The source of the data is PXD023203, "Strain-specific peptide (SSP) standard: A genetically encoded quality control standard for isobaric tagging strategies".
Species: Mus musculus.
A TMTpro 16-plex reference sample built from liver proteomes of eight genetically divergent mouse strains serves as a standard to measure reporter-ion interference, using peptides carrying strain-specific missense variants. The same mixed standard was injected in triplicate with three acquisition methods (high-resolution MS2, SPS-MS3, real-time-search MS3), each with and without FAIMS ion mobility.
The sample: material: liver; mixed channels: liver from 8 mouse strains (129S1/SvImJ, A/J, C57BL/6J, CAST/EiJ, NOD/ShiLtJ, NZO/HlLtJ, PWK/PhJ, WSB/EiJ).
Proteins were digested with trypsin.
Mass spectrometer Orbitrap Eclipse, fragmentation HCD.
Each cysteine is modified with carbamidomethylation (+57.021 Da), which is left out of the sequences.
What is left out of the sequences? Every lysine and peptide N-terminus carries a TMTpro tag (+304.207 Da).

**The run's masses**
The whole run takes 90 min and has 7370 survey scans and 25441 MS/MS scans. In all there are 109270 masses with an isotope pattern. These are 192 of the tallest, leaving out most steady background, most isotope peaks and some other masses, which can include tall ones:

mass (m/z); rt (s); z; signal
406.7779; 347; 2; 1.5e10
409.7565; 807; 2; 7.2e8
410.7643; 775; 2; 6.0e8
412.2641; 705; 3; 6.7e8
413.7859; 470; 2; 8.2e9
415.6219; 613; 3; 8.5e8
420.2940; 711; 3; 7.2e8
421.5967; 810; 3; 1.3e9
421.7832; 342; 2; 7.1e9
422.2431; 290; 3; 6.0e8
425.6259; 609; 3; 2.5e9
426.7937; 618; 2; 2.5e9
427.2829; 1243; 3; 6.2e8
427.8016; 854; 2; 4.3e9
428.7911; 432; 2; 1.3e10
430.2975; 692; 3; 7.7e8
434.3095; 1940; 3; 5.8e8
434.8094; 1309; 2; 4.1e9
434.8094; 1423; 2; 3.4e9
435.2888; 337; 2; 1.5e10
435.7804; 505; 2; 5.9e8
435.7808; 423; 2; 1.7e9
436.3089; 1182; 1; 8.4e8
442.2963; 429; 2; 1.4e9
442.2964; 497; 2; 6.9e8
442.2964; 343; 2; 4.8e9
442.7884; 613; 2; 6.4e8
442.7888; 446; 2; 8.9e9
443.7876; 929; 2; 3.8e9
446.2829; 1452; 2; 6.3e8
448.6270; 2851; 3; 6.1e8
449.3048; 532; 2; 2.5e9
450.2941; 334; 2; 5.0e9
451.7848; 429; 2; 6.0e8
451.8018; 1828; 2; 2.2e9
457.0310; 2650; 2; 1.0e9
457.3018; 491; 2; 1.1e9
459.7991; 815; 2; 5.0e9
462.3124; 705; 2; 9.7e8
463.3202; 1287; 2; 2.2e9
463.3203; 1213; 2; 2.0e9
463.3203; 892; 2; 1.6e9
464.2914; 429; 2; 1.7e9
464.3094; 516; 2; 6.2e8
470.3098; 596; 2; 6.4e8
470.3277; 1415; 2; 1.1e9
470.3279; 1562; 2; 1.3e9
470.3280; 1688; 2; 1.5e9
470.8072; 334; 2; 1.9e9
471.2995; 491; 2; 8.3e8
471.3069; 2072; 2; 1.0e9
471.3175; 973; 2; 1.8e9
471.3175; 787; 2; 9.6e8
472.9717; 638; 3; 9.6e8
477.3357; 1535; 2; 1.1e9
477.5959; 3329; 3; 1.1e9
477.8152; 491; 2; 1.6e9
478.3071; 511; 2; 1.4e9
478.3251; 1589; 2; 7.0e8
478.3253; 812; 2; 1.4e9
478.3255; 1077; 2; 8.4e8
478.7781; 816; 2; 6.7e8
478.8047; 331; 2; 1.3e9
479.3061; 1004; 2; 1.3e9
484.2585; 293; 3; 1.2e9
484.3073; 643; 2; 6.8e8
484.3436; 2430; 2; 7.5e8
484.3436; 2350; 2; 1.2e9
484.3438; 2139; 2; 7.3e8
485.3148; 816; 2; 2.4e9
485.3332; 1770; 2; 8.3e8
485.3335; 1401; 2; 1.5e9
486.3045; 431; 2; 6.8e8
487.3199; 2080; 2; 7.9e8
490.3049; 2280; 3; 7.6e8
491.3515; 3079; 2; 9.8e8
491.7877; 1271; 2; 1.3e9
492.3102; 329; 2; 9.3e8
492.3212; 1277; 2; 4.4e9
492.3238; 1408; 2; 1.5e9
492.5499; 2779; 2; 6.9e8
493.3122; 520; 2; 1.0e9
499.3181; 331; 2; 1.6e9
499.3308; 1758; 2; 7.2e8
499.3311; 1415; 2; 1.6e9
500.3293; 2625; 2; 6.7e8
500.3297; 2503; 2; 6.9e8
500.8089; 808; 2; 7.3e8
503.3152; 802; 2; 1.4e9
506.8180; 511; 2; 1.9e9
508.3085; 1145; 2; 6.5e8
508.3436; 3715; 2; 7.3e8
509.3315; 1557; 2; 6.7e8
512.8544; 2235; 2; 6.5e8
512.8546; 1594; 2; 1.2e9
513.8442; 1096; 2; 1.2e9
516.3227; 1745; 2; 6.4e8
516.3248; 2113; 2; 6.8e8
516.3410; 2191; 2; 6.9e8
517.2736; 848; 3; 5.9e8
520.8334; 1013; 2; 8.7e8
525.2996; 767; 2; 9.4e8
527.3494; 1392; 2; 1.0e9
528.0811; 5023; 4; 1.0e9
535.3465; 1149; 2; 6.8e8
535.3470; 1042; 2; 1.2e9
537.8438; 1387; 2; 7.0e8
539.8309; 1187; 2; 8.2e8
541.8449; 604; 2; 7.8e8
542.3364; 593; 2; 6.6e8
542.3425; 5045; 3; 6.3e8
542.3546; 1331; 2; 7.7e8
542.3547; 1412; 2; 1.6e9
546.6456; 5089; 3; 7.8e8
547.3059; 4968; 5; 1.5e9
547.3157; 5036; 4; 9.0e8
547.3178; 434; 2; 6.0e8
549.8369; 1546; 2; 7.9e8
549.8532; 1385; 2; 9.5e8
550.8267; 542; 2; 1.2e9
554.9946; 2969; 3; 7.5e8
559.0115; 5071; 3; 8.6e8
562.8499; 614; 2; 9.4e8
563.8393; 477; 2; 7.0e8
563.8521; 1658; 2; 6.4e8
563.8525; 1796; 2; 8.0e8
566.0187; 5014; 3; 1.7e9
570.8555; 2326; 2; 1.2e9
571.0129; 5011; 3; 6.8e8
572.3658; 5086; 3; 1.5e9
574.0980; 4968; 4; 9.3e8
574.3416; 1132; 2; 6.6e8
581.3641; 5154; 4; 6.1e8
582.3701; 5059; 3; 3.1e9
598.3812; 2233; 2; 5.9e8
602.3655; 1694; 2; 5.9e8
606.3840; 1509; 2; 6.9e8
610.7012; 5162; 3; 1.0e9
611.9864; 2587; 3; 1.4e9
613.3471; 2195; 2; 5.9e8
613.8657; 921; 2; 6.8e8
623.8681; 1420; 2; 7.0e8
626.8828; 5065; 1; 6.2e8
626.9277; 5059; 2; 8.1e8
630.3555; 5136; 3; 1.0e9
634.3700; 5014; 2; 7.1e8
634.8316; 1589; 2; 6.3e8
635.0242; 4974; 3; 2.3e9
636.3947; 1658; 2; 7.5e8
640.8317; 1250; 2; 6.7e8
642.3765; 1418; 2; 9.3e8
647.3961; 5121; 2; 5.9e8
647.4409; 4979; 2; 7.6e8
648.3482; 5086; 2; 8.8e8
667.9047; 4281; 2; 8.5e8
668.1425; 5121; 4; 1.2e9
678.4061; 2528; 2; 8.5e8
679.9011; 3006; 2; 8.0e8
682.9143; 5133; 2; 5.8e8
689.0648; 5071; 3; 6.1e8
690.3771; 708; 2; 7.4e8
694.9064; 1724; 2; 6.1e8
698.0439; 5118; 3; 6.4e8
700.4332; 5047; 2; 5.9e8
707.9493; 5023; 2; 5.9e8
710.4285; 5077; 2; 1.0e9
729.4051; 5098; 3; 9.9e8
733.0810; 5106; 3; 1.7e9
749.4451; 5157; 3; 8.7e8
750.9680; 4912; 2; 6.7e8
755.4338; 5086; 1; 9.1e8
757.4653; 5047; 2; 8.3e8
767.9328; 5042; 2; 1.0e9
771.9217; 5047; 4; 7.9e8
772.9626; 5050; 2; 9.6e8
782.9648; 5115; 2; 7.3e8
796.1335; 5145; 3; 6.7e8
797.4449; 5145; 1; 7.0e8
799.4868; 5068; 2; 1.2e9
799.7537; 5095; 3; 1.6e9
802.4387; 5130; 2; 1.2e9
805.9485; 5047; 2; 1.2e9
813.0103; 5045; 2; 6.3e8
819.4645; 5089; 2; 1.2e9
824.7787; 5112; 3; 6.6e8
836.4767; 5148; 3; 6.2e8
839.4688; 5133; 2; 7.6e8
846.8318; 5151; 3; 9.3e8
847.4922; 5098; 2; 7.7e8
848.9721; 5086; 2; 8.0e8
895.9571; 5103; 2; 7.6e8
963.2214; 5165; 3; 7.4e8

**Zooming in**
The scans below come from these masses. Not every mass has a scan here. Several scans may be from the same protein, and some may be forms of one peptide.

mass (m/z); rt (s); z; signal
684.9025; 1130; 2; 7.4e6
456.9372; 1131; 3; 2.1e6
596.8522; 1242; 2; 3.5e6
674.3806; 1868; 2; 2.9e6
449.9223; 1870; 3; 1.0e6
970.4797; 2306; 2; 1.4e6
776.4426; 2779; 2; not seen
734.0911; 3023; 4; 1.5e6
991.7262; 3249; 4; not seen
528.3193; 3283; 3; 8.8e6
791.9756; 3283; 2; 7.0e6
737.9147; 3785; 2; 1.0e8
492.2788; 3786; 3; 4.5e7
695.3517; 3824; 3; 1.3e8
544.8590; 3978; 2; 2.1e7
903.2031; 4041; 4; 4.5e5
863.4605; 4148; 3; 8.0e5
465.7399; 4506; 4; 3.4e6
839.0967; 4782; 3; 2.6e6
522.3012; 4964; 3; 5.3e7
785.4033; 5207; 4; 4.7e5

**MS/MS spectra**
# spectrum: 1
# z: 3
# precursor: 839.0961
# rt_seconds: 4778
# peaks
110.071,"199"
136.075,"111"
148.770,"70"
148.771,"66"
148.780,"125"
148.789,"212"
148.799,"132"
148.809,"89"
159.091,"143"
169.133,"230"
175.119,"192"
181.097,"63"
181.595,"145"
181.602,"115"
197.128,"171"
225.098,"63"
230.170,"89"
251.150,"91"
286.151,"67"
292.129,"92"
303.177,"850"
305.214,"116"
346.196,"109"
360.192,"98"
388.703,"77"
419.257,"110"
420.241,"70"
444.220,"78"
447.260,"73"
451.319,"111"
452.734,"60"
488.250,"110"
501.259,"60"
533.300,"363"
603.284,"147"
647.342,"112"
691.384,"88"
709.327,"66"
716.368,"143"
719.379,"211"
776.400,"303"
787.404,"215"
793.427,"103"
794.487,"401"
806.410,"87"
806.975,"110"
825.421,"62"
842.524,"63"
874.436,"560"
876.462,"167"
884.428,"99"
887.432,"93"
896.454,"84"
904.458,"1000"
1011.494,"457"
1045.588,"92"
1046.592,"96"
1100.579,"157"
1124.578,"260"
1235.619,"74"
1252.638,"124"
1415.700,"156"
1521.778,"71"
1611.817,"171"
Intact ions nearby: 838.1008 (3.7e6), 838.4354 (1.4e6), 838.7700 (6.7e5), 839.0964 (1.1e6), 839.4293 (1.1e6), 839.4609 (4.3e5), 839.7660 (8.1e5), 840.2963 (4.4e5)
Peptide matches: {"NNWGQPVYQLHSAIGQDQR": "99%"}
Source protein: APOBEC1 complementation factor (A1cf, Q5YD48)
Identified fragments: immonium H (110.071), immonium Y (136.075), immonium W (159.091), PV-CO internal (169.133), y(1) (175.119), PV internal (197.128), HS internal (225.098), LH internal (251.150), y(2)-NH3 (286.151), YQ internal (292.129), y(2) (303.177), cleaved tag (305.214), PVY internal (360.192), b(1) (419.257), QPVY internal (488.250), b(2) (533.300), y(5) (603.284), a(3) (691.384), y(6) (716.368), b(3) (719.379), b(4) (776.400), y(7) (787.404), y(14)(2+) (806.410), y(8) (874.436), a(5) (876.462), b(5)-NH3 (887.432), b(5) (904.458), y(9) (1011.494), b(7) (1100.579), y(10) (1124.578), y(11)-NH3 (1235.619), y(11) (1252.638), y(12) (1415.700), y(14) (1611.817)

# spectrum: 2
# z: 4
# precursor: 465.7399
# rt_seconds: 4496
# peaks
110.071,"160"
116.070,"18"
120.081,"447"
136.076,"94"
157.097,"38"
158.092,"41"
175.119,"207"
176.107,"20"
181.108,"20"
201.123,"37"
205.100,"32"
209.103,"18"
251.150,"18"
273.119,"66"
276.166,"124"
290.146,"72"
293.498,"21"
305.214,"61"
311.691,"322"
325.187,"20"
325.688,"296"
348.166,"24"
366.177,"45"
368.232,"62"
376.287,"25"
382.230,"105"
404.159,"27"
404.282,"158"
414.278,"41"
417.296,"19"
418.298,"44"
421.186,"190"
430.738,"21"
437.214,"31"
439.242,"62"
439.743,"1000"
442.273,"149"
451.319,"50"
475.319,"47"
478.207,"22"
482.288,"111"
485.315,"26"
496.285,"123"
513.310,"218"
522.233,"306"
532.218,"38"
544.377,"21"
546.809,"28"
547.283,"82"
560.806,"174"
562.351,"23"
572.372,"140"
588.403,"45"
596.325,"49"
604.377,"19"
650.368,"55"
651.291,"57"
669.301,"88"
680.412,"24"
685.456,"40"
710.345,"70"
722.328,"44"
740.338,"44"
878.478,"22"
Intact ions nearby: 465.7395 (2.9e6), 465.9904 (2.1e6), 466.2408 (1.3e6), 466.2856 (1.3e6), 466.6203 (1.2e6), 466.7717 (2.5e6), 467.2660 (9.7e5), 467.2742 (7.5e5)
Peptide matches: {"HAHLDIEAFTMDR": "99%"}
Source protein: Argininosuccinate synthase (Ass1, P16460)
Identified fragments: immonium H (110.071), immonium F (120.081), y(1)-NH3 (158.092), y(1) (175.119), AH-CO internal (181.108), AH internal (209.103), HL internal (251.150), y(2)-NH3 (273.119), y(2) (290.146), b(5)(3+) (293.498), cleaved tag (305.214), b(3)(2+) (325.688), HLD internal (366.177), b(4)(2+) (382.230), y(3)-NH3 (404.159), a(1) (414.278), y(3) (421.186), b(5)-H2O(2+) (430.738), AHLD internal (437.214), b(5)(2+) (439.743), b(1) (442.273), a(2) (485.315), b(6)(2+) (496.285), b(2) (513.310), y(4) (522.233), b(7)(2+) (560.806), b(8)(2+) (596.325), b(3) (650.368), y(5)-H2O (651.291), y(5) (669.301), y(6)-H2O (722.328), y(6) (740.338), b(5) (878.478)

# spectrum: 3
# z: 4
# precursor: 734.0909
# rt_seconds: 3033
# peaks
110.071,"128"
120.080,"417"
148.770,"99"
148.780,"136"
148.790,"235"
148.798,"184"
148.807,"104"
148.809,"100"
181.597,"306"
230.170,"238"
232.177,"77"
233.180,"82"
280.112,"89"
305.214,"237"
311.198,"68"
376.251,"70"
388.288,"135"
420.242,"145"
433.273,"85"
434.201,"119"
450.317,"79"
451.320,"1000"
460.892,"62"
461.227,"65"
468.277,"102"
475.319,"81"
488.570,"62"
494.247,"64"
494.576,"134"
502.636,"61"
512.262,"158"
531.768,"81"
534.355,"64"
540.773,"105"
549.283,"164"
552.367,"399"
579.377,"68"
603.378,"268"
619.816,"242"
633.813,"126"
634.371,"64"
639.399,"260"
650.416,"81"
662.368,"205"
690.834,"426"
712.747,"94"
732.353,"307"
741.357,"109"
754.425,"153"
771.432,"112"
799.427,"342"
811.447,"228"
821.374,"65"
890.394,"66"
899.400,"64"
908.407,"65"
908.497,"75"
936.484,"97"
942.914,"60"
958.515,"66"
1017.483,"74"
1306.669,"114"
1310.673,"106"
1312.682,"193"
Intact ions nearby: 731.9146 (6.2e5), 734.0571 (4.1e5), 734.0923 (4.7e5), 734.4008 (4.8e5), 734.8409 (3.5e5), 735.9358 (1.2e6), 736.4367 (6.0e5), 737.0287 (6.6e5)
Peptide matches: {"DELHHSGWNTCSSCFGDSTK": "99%"}
Source protein: Selenium-binding protein 2 (Selenbp2, Q63836) (or a close relative)
Identified fragments: immonium H (110.071), immonium F (120.080), cleaved tag (305.214), y(3)-H2O(2+) (311.198), b(1) (420.242), y(1) (451.320), b(9)(3+) (460.892), b(9)(3+) iso1 (461.227), b(10)(3+) (494.576), b(6)(2+) (512.262), b(7)-H2O(2+) (531.768), y(2)-H2O (534.355), b(7)(2+) (540.773), b(2) (549.283), y(2) (552.367), b(8)(2+) (633.813), a(3) (634.371), y(3) (639.399), b(3) (662.368), b(9)(2+) (690.834), b(10)-H2O(2+) (732.353), b(10)(2+) (741.357), y(4) (754.425), a(4) (771.432), b(4) (799.427), y(5) (811.447), b(11)(2+) (821.374), b(13)-H2O(2+) (899.400), b(13)(2+) (908.407), a(5) (908.497), b(5) (936.484), y(6) (958.515)

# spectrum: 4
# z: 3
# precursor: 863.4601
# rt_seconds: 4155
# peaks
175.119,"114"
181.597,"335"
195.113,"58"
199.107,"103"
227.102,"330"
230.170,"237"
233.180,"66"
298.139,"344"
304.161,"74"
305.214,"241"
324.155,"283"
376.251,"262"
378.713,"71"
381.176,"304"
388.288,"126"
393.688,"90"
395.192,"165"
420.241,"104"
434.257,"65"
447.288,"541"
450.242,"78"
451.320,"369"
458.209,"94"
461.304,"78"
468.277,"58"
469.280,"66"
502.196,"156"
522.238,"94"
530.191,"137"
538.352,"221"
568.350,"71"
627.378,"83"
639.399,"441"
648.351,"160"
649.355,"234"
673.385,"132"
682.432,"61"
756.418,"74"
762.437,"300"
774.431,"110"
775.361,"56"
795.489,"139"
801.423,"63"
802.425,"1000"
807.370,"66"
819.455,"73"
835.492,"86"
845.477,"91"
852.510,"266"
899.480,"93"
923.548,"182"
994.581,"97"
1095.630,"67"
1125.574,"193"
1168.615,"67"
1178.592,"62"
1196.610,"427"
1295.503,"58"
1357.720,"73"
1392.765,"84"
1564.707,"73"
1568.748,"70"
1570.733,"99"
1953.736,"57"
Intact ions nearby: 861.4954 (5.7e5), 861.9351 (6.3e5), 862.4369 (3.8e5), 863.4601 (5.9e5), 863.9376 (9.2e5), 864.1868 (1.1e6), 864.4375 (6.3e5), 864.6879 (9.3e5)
Peptide matches: {"AAPT[Formyl]EPPEAPEATAAGGVTSK": "85%", "something else": "15%"}
Source protein: Triokinase/FMN cyclase (Tkfc, Q8VC30)
Identified fragments: PP internal (195.113), PT[Formyl]-CO internal (199.107), PT[Formyl] internal (227.102), APT[Formyl] internal (298.139), cleaved tag (305.214), EPP internal (324.155), b(1) (376.251), PPEA internal (395.192), b(2) (447.288), y(1) (451.320), y(2) (538.352), y(3) (639.399), b(4) (673.385), a(5) (774.431), y(5) (795.489), b(5) (802.425), y(6) (852.510), b(6) (899.480), y(7) (923.548), y(8) (994.581), y(9) (1095.630), b(8) (1125.574), a(9) (1168.615), b(9)-H2O (1178.592), b(9) (1196.610), y(12) (1392.765)

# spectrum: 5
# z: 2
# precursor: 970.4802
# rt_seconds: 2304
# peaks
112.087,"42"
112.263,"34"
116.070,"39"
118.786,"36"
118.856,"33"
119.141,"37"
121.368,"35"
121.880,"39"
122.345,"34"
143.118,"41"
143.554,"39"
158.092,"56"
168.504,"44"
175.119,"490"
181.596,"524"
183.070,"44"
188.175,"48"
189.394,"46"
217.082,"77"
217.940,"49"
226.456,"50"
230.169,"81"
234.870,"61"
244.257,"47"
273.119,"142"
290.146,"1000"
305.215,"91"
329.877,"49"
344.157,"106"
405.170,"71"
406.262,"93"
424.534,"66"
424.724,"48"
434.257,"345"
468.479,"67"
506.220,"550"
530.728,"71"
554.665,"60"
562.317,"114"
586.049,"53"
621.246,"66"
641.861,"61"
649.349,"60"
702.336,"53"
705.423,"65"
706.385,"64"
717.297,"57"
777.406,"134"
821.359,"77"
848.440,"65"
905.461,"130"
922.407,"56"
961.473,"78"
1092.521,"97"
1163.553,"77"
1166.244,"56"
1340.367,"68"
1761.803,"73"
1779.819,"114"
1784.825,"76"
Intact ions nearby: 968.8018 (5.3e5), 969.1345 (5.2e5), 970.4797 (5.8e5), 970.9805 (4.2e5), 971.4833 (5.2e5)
Peptide matches: {"EQSQAGLTSLDTDDR": "99%"}
Source protein: 2-oxo-4-hydroxy-4-carboxy-5-ureidoimidazoline decarboxylase (Urad, Q283N4)
Identified fragments: immonium R-NH3 (112.087), y(1)-NH3 (158.092), y(1) (175.119), DT internal (217.082), y(2)-NH3 (273.119), y(2) (290.146), cleaved tag (305.215), QSQ internal (344.157), y(3) (405.170), a(1) (406.262), b(1) (434.257), y(4) (506.220), b(2) (562.317), y(5) (621.246), b(3) (649.349), y(6)-NH3 (717.297), b(4) (777.406), y(7) (821.359), b(5) (848.440), b(6) (905.461), y(8) (922.407), p-H2O(2+) (961.473), y(10) (1092.521), y(11) (1163.553)

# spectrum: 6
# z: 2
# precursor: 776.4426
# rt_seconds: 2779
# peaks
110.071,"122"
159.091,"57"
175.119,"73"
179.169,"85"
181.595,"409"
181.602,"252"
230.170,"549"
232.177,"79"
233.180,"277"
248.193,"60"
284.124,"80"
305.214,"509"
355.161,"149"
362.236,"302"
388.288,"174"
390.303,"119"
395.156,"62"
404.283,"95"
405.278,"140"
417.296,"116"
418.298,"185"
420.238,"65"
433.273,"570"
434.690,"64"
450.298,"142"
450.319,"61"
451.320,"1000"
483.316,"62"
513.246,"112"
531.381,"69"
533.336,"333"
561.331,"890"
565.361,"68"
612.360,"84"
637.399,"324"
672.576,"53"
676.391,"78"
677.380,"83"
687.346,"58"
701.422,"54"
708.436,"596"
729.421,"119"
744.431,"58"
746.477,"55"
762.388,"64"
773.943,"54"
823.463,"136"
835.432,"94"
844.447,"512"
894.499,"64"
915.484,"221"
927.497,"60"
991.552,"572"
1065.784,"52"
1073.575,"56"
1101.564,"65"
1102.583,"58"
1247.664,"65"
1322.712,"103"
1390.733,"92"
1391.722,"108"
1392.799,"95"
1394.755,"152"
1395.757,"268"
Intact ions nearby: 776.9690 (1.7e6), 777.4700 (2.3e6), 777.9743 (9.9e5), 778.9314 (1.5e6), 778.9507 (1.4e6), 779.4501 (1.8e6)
Peptide matches: {"GAQPADAWK": "99%"}
Source protein: GTP cyclohydrolase 1 (Gch1, Q05915)
Identified fragments: immonium W (159.091), PAD internal (284.124), cleaved tag (305.214), PADA internal (355.161), b(1) (362.236), a(2) (405.278), b(2) (433.273), y(1) (451.320), a(3) (533.336), b(3) (561.331), y(2) (637.399), a(5) (701.422), y(3) (708.436), b(5) (729.421), y(4) (823.463), b(6) (844.447), y(5) (894.499), b(7) (915.484), y(6) (991.552), a(8) (1073.575), b(8) (1101.564), y(7)-NH3 (1102.583)

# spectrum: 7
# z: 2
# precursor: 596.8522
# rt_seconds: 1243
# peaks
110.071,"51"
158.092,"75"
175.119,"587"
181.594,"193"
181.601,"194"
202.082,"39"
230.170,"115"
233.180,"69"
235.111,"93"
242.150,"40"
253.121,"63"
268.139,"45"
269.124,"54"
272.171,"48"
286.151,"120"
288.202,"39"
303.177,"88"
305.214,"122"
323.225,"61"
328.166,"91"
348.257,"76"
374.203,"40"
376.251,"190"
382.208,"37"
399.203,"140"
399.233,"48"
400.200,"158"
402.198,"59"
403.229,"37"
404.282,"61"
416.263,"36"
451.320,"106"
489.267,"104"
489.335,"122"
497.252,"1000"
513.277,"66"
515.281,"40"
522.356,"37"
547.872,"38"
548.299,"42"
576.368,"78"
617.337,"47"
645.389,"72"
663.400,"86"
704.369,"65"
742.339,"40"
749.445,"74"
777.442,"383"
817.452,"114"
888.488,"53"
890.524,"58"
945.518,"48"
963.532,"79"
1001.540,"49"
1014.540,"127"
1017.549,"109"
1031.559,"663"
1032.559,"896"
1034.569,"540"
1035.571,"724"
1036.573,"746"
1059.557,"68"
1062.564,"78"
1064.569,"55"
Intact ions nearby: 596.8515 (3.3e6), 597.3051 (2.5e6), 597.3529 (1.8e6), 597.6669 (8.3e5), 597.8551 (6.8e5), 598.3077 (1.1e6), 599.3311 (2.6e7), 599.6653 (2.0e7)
Peptide matches: {"ALSSNIQR": "99%"}
Source protein: Selenium-binding protein 2 (Selenbp2, Q63836) (or a close relative)
Identified fragments: y(1)-NH3 (158.092), y(1) (175.119), y(2)-NH3 (286.151), y(2) (303.177), cleaved tag (305.214), a(1) (348.257), b(1) (376.251), y(3)-NH3 (399.233), LSSN internal (402.198), y(3) (416.263), b(2) (489.335), y(4)-NH3 (513.277), b(3) (576.368), y(5) (617.337), b(4)-H2O (645.389), b(4) (663.400), y(6) (704.369), a(5) (749.445), b(5) (777.442), y(7) (817.452), b(6) (890.524)

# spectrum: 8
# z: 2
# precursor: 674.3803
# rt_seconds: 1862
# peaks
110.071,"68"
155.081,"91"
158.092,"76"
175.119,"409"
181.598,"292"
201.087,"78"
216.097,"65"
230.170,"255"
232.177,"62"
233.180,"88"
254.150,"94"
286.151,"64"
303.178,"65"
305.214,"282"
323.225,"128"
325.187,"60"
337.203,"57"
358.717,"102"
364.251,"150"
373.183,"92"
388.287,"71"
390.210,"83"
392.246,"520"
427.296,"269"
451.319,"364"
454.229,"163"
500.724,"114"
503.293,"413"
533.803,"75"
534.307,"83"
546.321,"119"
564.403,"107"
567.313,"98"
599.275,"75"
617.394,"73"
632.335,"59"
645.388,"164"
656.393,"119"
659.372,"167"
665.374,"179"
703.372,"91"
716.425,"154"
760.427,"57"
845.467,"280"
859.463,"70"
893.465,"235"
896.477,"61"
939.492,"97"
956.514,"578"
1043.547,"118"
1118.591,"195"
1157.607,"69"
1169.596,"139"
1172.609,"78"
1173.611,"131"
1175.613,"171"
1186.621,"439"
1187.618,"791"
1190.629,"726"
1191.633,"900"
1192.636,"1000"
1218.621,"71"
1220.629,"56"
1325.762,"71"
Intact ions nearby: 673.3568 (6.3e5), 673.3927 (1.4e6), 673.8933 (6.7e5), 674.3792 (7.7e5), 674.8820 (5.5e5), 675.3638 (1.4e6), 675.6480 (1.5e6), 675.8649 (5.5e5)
Peptide matches: {"SPGVAELSQR": "99%"}
Source protein: Solute carrier family 22 member 1 (Slc22a1, O08966) (or a close relative)
Identified fragments: y(1)-NH3 (158.092), y(1) (175.119), PGV internal (254.150), y(2)-NH3 (286.151), y(2) (303.178), cleaved tag (305.214), PGVA internal (325.187), a(1) (364.251), y(3)-NH3 (373.183), y(3) (390.210), b(1) (392.246), PGVAE internal (454.229), y(4) (503.293), b(3) (546.321), PGVAEL internal (567.313), a(4) (617.394), y(5) (632.335), b(4) (645.388), p-H2O(2+) (665.374), y(6) (703.372), b(5) (716.425), b(6) (845.467), y(8) (859.463), y(9)-NH3 (939.492), y(9) (956.514)

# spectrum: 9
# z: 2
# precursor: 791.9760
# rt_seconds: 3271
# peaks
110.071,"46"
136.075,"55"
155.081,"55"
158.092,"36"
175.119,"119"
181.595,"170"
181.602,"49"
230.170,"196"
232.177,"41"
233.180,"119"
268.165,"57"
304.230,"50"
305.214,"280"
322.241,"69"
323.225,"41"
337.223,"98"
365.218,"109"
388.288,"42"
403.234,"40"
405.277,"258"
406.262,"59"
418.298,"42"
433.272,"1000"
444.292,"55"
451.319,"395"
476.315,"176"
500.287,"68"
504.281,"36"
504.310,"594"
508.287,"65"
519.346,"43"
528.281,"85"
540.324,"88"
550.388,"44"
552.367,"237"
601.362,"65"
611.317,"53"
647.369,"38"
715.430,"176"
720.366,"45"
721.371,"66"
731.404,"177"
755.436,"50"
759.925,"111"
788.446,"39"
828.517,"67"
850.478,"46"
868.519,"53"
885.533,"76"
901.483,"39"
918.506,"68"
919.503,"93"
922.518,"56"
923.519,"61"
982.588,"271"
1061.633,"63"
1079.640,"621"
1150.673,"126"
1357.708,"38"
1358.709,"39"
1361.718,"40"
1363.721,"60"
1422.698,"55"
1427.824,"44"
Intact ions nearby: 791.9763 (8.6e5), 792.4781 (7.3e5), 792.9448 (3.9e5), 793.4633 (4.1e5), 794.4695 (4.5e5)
Peptide matches: {"QAPPGLYTK": "99%"}
Source protein: Argininosuccinate synthase (Ass1, P16460)
Identified fragments: immonium Y (136.075), PG internal (155.081), PGL internal (268.165), cleaved tag (305.214), PPGL internal (365.218), a(1) (405.277), b(1) (433.272), y(1) (451.319), a(2) (476.315), b(2) (504.310), PPGLY internal (528.281), y(7)(2+) (540.324), y(2) (552.367), b(3) (601.362), y(3) (715.430), b(5) (755.436), y(4) (828.517), b(6) (868.519), y(5) (885.533), y(6) (982.588), y(7)-H2O (1061.633), y(7) (1079.640), y(8) (1150.673)

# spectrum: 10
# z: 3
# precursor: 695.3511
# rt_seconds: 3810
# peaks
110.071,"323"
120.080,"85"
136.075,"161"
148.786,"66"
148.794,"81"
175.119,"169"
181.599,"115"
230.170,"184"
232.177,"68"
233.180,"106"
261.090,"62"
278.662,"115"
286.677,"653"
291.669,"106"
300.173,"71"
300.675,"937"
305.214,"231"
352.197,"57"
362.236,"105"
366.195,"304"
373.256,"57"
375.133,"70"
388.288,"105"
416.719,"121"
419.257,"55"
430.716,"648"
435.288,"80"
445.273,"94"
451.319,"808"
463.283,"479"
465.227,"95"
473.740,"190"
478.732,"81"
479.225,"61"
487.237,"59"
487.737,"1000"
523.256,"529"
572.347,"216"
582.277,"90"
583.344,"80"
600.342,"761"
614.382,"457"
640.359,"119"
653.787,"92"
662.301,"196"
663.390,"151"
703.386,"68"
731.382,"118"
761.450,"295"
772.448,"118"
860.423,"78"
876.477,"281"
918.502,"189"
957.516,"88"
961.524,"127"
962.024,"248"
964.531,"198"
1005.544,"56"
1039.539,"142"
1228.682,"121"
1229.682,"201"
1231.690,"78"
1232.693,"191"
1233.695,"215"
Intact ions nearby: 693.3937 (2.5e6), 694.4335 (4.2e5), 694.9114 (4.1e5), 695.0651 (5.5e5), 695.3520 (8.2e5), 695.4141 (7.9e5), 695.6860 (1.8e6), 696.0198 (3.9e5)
Peptide matches: none found

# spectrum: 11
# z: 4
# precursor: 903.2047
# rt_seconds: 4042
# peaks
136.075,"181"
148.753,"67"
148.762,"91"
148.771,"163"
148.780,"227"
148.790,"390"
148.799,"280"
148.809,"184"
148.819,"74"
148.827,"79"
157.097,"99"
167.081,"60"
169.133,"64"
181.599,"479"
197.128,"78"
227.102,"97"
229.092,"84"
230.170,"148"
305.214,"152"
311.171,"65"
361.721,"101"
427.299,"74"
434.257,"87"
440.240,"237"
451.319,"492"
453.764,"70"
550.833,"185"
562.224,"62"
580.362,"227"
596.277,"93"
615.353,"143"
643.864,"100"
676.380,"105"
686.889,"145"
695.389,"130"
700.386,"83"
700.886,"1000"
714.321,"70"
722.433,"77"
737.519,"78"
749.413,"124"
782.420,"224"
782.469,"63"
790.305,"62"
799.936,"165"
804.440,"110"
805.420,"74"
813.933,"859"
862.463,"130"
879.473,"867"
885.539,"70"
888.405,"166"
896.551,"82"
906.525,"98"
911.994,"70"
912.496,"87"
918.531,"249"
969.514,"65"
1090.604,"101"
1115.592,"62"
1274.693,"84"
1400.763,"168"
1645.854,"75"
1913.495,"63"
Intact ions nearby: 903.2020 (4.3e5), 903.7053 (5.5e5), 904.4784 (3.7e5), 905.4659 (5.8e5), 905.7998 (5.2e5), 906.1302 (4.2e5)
Peptide matches: {"KFTDEGNPEPVNNNGYSCVPSDEK": "99%"}
Source protein: Solute carrier organic anion transporter family member 1B2 (Slco1b2, Q9JJL3)
Identified fragments: immonium Y (136.075), PV-CO internal (169.133), PV internal (197.128), PE internal (227.102), NN internal (229.092), cleaved tag (305.214), PVN internal (311.171), y(5)(2+) (440.240), y(1) (451.319), b(4)(2+) (550.833), y(2) (580.362), PVNNNG internal (596.277), b(5)(2+) (615.353), b(6)(2+) (643.864), y(3) (695.389), b(7)(2+) (700.886), b(1) (737.519), b(8)(2+) (749.413), y(4) (782.420), b(9)-NH3(2+) (805.420), b(9)(2+) (813.933), b(10)(2+) (862.463), y(5) (879.473), b(11)(2+) (911.994), b(11)(2+) iso1 (912.496), b(7) (1400.763)

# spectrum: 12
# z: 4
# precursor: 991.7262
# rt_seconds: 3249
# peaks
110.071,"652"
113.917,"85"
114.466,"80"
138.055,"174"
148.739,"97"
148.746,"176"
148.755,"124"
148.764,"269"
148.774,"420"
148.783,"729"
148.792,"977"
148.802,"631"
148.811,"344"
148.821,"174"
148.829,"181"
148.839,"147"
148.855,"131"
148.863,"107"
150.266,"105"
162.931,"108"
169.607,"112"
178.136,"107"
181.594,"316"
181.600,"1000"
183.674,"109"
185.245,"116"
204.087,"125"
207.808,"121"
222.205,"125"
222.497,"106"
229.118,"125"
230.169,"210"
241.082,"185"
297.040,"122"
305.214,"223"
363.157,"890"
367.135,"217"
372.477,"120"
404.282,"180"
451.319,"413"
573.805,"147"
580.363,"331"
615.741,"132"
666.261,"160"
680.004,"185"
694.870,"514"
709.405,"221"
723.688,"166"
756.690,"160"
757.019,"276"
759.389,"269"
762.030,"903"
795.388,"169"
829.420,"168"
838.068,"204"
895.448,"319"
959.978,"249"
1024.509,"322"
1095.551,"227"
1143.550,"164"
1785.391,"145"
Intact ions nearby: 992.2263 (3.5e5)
Peptide matches: {"VAQREEELEETGNQHNDVEVEEAGEEEEK": "90%"}
Source protein: Pinin (Pnn, O35691)
Identified fragments: immonium H (110.071), cleaved tag (305.214), HND internal (367.135), b(1) (404.282), y(1) (451.319), b(7)(2+) (573.805), y(2) (580.363), b(9)(2+) (694.870), y(3) (709.405), b(16)(3+) (723.688), b(10)(2+) (759.389), b(17)(3+) (762.030), b(12)-H2O(2+) (829.420), b(19)(3+) (838.068), b(13)(2+) (895.448), y(6) (1024.509), y(7) (1095.551)

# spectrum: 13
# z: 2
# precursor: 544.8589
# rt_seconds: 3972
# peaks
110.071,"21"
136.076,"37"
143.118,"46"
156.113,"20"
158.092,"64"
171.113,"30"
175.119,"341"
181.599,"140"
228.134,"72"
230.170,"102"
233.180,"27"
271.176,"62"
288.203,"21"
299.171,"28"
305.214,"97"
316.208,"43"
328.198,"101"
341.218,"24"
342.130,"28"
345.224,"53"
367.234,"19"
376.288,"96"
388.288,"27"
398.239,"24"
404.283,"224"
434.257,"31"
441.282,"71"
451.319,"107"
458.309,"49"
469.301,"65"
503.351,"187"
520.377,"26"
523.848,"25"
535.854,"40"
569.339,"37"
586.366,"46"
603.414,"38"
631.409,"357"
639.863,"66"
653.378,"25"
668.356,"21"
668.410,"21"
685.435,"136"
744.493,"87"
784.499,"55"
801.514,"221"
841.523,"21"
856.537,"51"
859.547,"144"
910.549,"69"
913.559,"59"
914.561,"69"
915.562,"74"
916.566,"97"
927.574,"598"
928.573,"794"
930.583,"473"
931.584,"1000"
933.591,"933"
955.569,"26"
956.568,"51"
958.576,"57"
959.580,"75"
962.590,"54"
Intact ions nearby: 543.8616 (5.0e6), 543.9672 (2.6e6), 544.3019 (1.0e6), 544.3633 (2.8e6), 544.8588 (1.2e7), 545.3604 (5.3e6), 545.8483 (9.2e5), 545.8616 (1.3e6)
Peptide matches: {"VVQIGIR": "99%"}
Source protein: Guanidino acid hydrolase, mitochondrial (Agmat, A2AS89)
Identified fragments: y(1)-NH3 (158.092), y(1) (175.119), y(2)-NH3 (271.176), y(2) (288.203), QIG internal (299.171), cleaved tag (305.214), y(3)-NH3 (328.198), VQI internal (341.218), y(3) (345.224), a(1) (376.288), VQIG internal (398.239), b(1) (404.283), y(4)-NH3 (441.282), y(4) (458.309), b(2) (503.351), p-H2O(2+) (535.854), y(5)-NH3 (569.339), y(5) (586.366), a(3) (603.414), b(3) (631.409), y(6)-NH3 (668.410), y(6) (685.435), b(4) (744.493), b(5) (801.514)

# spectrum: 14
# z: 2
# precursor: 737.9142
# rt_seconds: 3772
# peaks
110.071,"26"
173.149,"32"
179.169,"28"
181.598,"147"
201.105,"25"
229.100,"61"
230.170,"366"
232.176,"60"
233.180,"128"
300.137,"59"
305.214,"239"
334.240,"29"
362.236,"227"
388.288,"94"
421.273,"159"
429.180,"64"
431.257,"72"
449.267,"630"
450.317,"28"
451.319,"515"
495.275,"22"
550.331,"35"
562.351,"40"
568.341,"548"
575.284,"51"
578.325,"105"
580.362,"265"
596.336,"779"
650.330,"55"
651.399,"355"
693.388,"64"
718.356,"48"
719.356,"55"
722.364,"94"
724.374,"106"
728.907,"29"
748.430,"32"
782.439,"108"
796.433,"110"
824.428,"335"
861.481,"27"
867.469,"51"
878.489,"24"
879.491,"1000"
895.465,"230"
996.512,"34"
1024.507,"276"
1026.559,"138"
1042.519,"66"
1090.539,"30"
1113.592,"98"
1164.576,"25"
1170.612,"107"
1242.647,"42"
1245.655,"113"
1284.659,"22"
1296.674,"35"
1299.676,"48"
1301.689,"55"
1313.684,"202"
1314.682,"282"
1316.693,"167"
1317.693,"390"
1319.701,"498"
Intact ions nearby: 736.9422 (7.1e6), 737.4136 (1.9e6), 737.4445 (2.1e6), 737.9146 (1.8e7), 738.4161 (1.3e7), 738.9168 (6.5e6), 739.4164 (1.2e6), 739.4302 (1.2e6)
Peptide matches: {"GSFPMAEK": "99%"}
Source protein: Cytochrome P450 2C29 (Cyp2c29, Q64458)
Identified fragments: PM-CO internal (201.105), PM internal (229.100), PMA internal (300.137), cleaved tag (305.214), a(1) (334.240), b(1) (362.236), a(2) (421.273), PMAE internal (429.180), b(2)-H2O (431.257), b(2) (449.267), y(1) (451.319), y(2)-H2O (562.351), a(3) (568.341), b(3)-H2O (578.325), y(2) (580.362), b(3) (596.336), y(3) (651.399), b(4) (693.388), p-H2O(2+) (728.907), y(4) (782.439), a(5) (796.433), b(5) (824.428), y(5)-H2O (861.481), a(6) (867.469), y(5) (879.491), b(6) (895.465), a(7) (996.512), b(7) (1024.507), y(6) (1026.559), y(7) (1113.592)

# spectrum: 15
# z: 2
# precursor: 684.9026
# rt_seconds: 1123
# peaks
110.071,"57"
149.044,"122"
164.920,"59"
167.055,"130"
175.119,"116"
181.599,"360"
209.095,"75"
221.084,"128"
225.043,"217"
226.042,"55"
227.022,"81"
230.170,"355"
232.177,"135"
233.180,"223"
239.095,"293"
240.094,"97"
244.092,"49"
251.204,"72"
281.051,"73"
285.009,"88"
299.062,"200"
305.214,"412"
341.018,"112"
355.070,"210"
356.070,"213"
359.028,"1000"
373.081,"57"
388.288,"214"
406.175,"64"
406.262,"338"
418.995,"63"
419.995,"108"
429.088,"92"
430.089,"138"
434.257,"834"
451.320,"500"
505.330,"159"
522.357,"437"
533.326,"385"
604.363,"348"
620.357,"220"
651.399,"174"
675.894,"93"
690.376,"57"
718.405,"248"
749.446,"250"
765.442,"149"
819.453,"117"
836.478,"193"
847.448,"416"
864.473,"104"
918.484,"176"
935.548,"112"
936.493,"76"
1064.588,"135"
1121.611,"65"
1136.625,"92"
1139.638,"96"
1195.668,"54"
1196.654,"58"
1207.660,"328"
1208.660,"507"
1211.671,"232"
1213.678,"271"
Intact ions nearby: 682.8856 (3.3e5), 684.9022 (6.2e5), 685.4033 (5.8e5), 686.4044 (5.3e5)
Peptide matches: {"EVANEAK": "99%"}
Source protein: Polymeric immunoglobulin receptor (Pigr, O70570)
Identified fragments: cleaved tag (305.214), a(1) (406.262), b(1) (434.257), y(1) (451.320), a(2) (505.330), y(2) (522.357), b(2) (533.326), b(3) (604.363), y(3) (651.399), p-H2O(2+) (675.894), b(4) (718.405), y(4) (765.442), y(5)-NH3 (819.453), y(5) (836.478), b(5) (847.448), b(6) (918.484), y(6) (935.548)

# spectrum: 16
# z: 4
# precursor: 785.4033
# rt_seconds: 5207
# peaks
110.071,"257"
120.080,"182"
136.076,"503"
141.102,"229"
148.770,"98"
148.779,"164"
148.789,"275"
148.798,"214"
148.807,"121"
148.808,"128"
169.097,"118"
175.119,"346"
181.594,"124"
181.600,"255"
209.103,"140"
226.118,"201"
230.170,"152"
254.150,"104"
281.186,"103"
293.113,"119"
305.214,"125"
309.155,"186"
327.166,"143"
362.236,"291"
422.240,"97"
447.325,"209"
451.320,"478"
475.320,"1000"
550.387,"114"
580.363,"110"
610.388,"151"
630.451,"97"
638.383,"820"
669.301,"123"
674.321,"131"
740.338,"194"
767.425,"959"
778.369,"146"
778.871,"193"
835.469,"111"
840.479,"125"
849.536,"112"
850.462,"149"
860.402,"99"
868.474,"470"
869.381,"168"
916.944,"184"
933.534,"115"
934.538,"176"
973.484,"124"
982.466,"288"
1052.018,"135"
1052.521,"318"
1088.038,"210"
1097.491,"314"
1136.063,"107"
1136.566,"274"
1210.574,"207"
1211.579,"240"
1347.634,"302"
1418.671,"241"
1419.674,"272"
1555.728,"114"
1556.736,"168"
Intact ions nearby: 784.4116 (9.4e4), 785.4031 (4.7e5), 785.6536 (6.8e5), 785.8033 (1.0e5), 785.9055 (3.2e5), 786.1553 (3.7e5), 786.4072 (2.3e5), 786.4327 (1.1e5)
Relative to scan 2, this peptide measures about 1278.65 Da heavier. Shared peaks include scan 2's y(1), y(5) and y(6).
Peptide matches: {"GIYETPAGTILYHAHLDIEAFTMDR": "99%"}
Source protein: Argininosuccinate synthase (Ass1, P16460)
Identified fragments: immonium H (110.071), immonium F (120.080), immonium Y (136.076), PA-CO internal (141.102), PA internal (169.097), y(1) (175.119), HA internal (209.103), PAG internal (226.118), YE internal (293.113), cleaved tag (305.214), TPAG internal (327.166), b(1) (362.236), a(2) (447.325), b(2) (475.320), a(3) (610.388), b(3) (638.383), y(5) (669.301), y(11)(2+) (674.321), y(6) (740.338), b(4) (767.425), y(13)(2+) (778.369), y(13)(2+) iso1 (778.871), a(5) (840.479), b(5)-H2O (850.462), b(5) (868.474), y(7) (869.381), y(8) (982.466), y(18)(2+) (1052.018), y(18)(2+) iso1 (1052.521), y(9) (1097.491), y(20)(2+) (1136.063), y(20)(2+) iso1 (1136.566), y(10) (1210.574), y(10) iso1 (1211.579), y(11) (1347.634), y(12) (1418.671), y(12) iso1 (1419.674), y(13) (1555.728), y(13) iso1 (1556.736)

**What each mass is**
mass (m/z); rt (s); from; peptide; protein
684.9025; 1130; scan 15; EVANEAK; Pigr
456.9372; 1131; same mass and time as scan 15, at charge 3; EVANEAK; Pigr
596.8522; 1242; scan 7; ALSSNIQR; Selenbp2 (or a close relative)
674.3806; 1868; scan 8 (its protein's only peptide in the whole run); SPGVAELSQR; Slc22a1 (or a close relative) (rests on one peptide)
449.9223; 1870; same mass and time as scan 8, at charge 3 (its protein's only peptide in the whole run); SPGVAELSQR; Slc22a1 (or a close relative) (rests on one peptide)
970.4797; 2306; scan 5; EQSQAGLTSLDTDDR; Urad
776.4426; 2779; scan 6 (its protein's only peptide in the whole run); GAQPADAWK; Gch1 (rests on one peptide)
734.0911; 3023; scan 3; DELHHSGWNTCSSCFGDSTK; Selenbp2 (or a close relative)
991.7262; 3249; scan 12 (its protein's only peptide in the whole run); VAQREEELEETGNQHNDVEVEEAGEEEEK; Pnn (rests on one peptide)
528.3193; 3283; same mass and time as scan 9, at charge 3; QAPPGLYTK; Ass1
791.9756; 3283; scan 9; QAPPGLYTK; Ass1
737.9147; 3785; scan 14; GSFPMAEK; Cyp2c29
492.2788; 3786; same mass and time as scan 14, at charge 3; GSFPMAEK; Cyp2c29
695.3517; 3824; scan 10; unlabelled; -
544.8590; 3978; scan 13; VVQIGIR; Agmat
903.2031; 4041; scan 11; KFTDEGNPEPVNNNGYSCVPSDEK; Slco1b2
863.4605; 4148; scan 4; AAPT[Formyl]EPPEAPEATAAGGVTSK; Tkfc
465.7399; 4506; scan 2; HAHLDIEAFTMDR; Ass1
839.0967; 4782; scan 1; NNWGQPVYQLHSAIGQDQR; A1cf
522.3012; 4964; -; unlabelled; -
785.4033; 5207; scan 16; GIYETPAGTILYHAHLDIEAFTMDR; Ass1

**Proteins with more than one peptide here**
- Scans 2, 9 and 16: 3 peptides of Argininosuccinate synthase (Ass1, P16460). These scans cover residues 201-209 and 280-304 of its 412 residues.
- Scans 3 and 7: 2 peptides of Selenium-binding protein 2 (Selenbp2, Q63836). These scans cover residues 70-89 and 269-276 of its 472 residues. Each could also come from a close relative.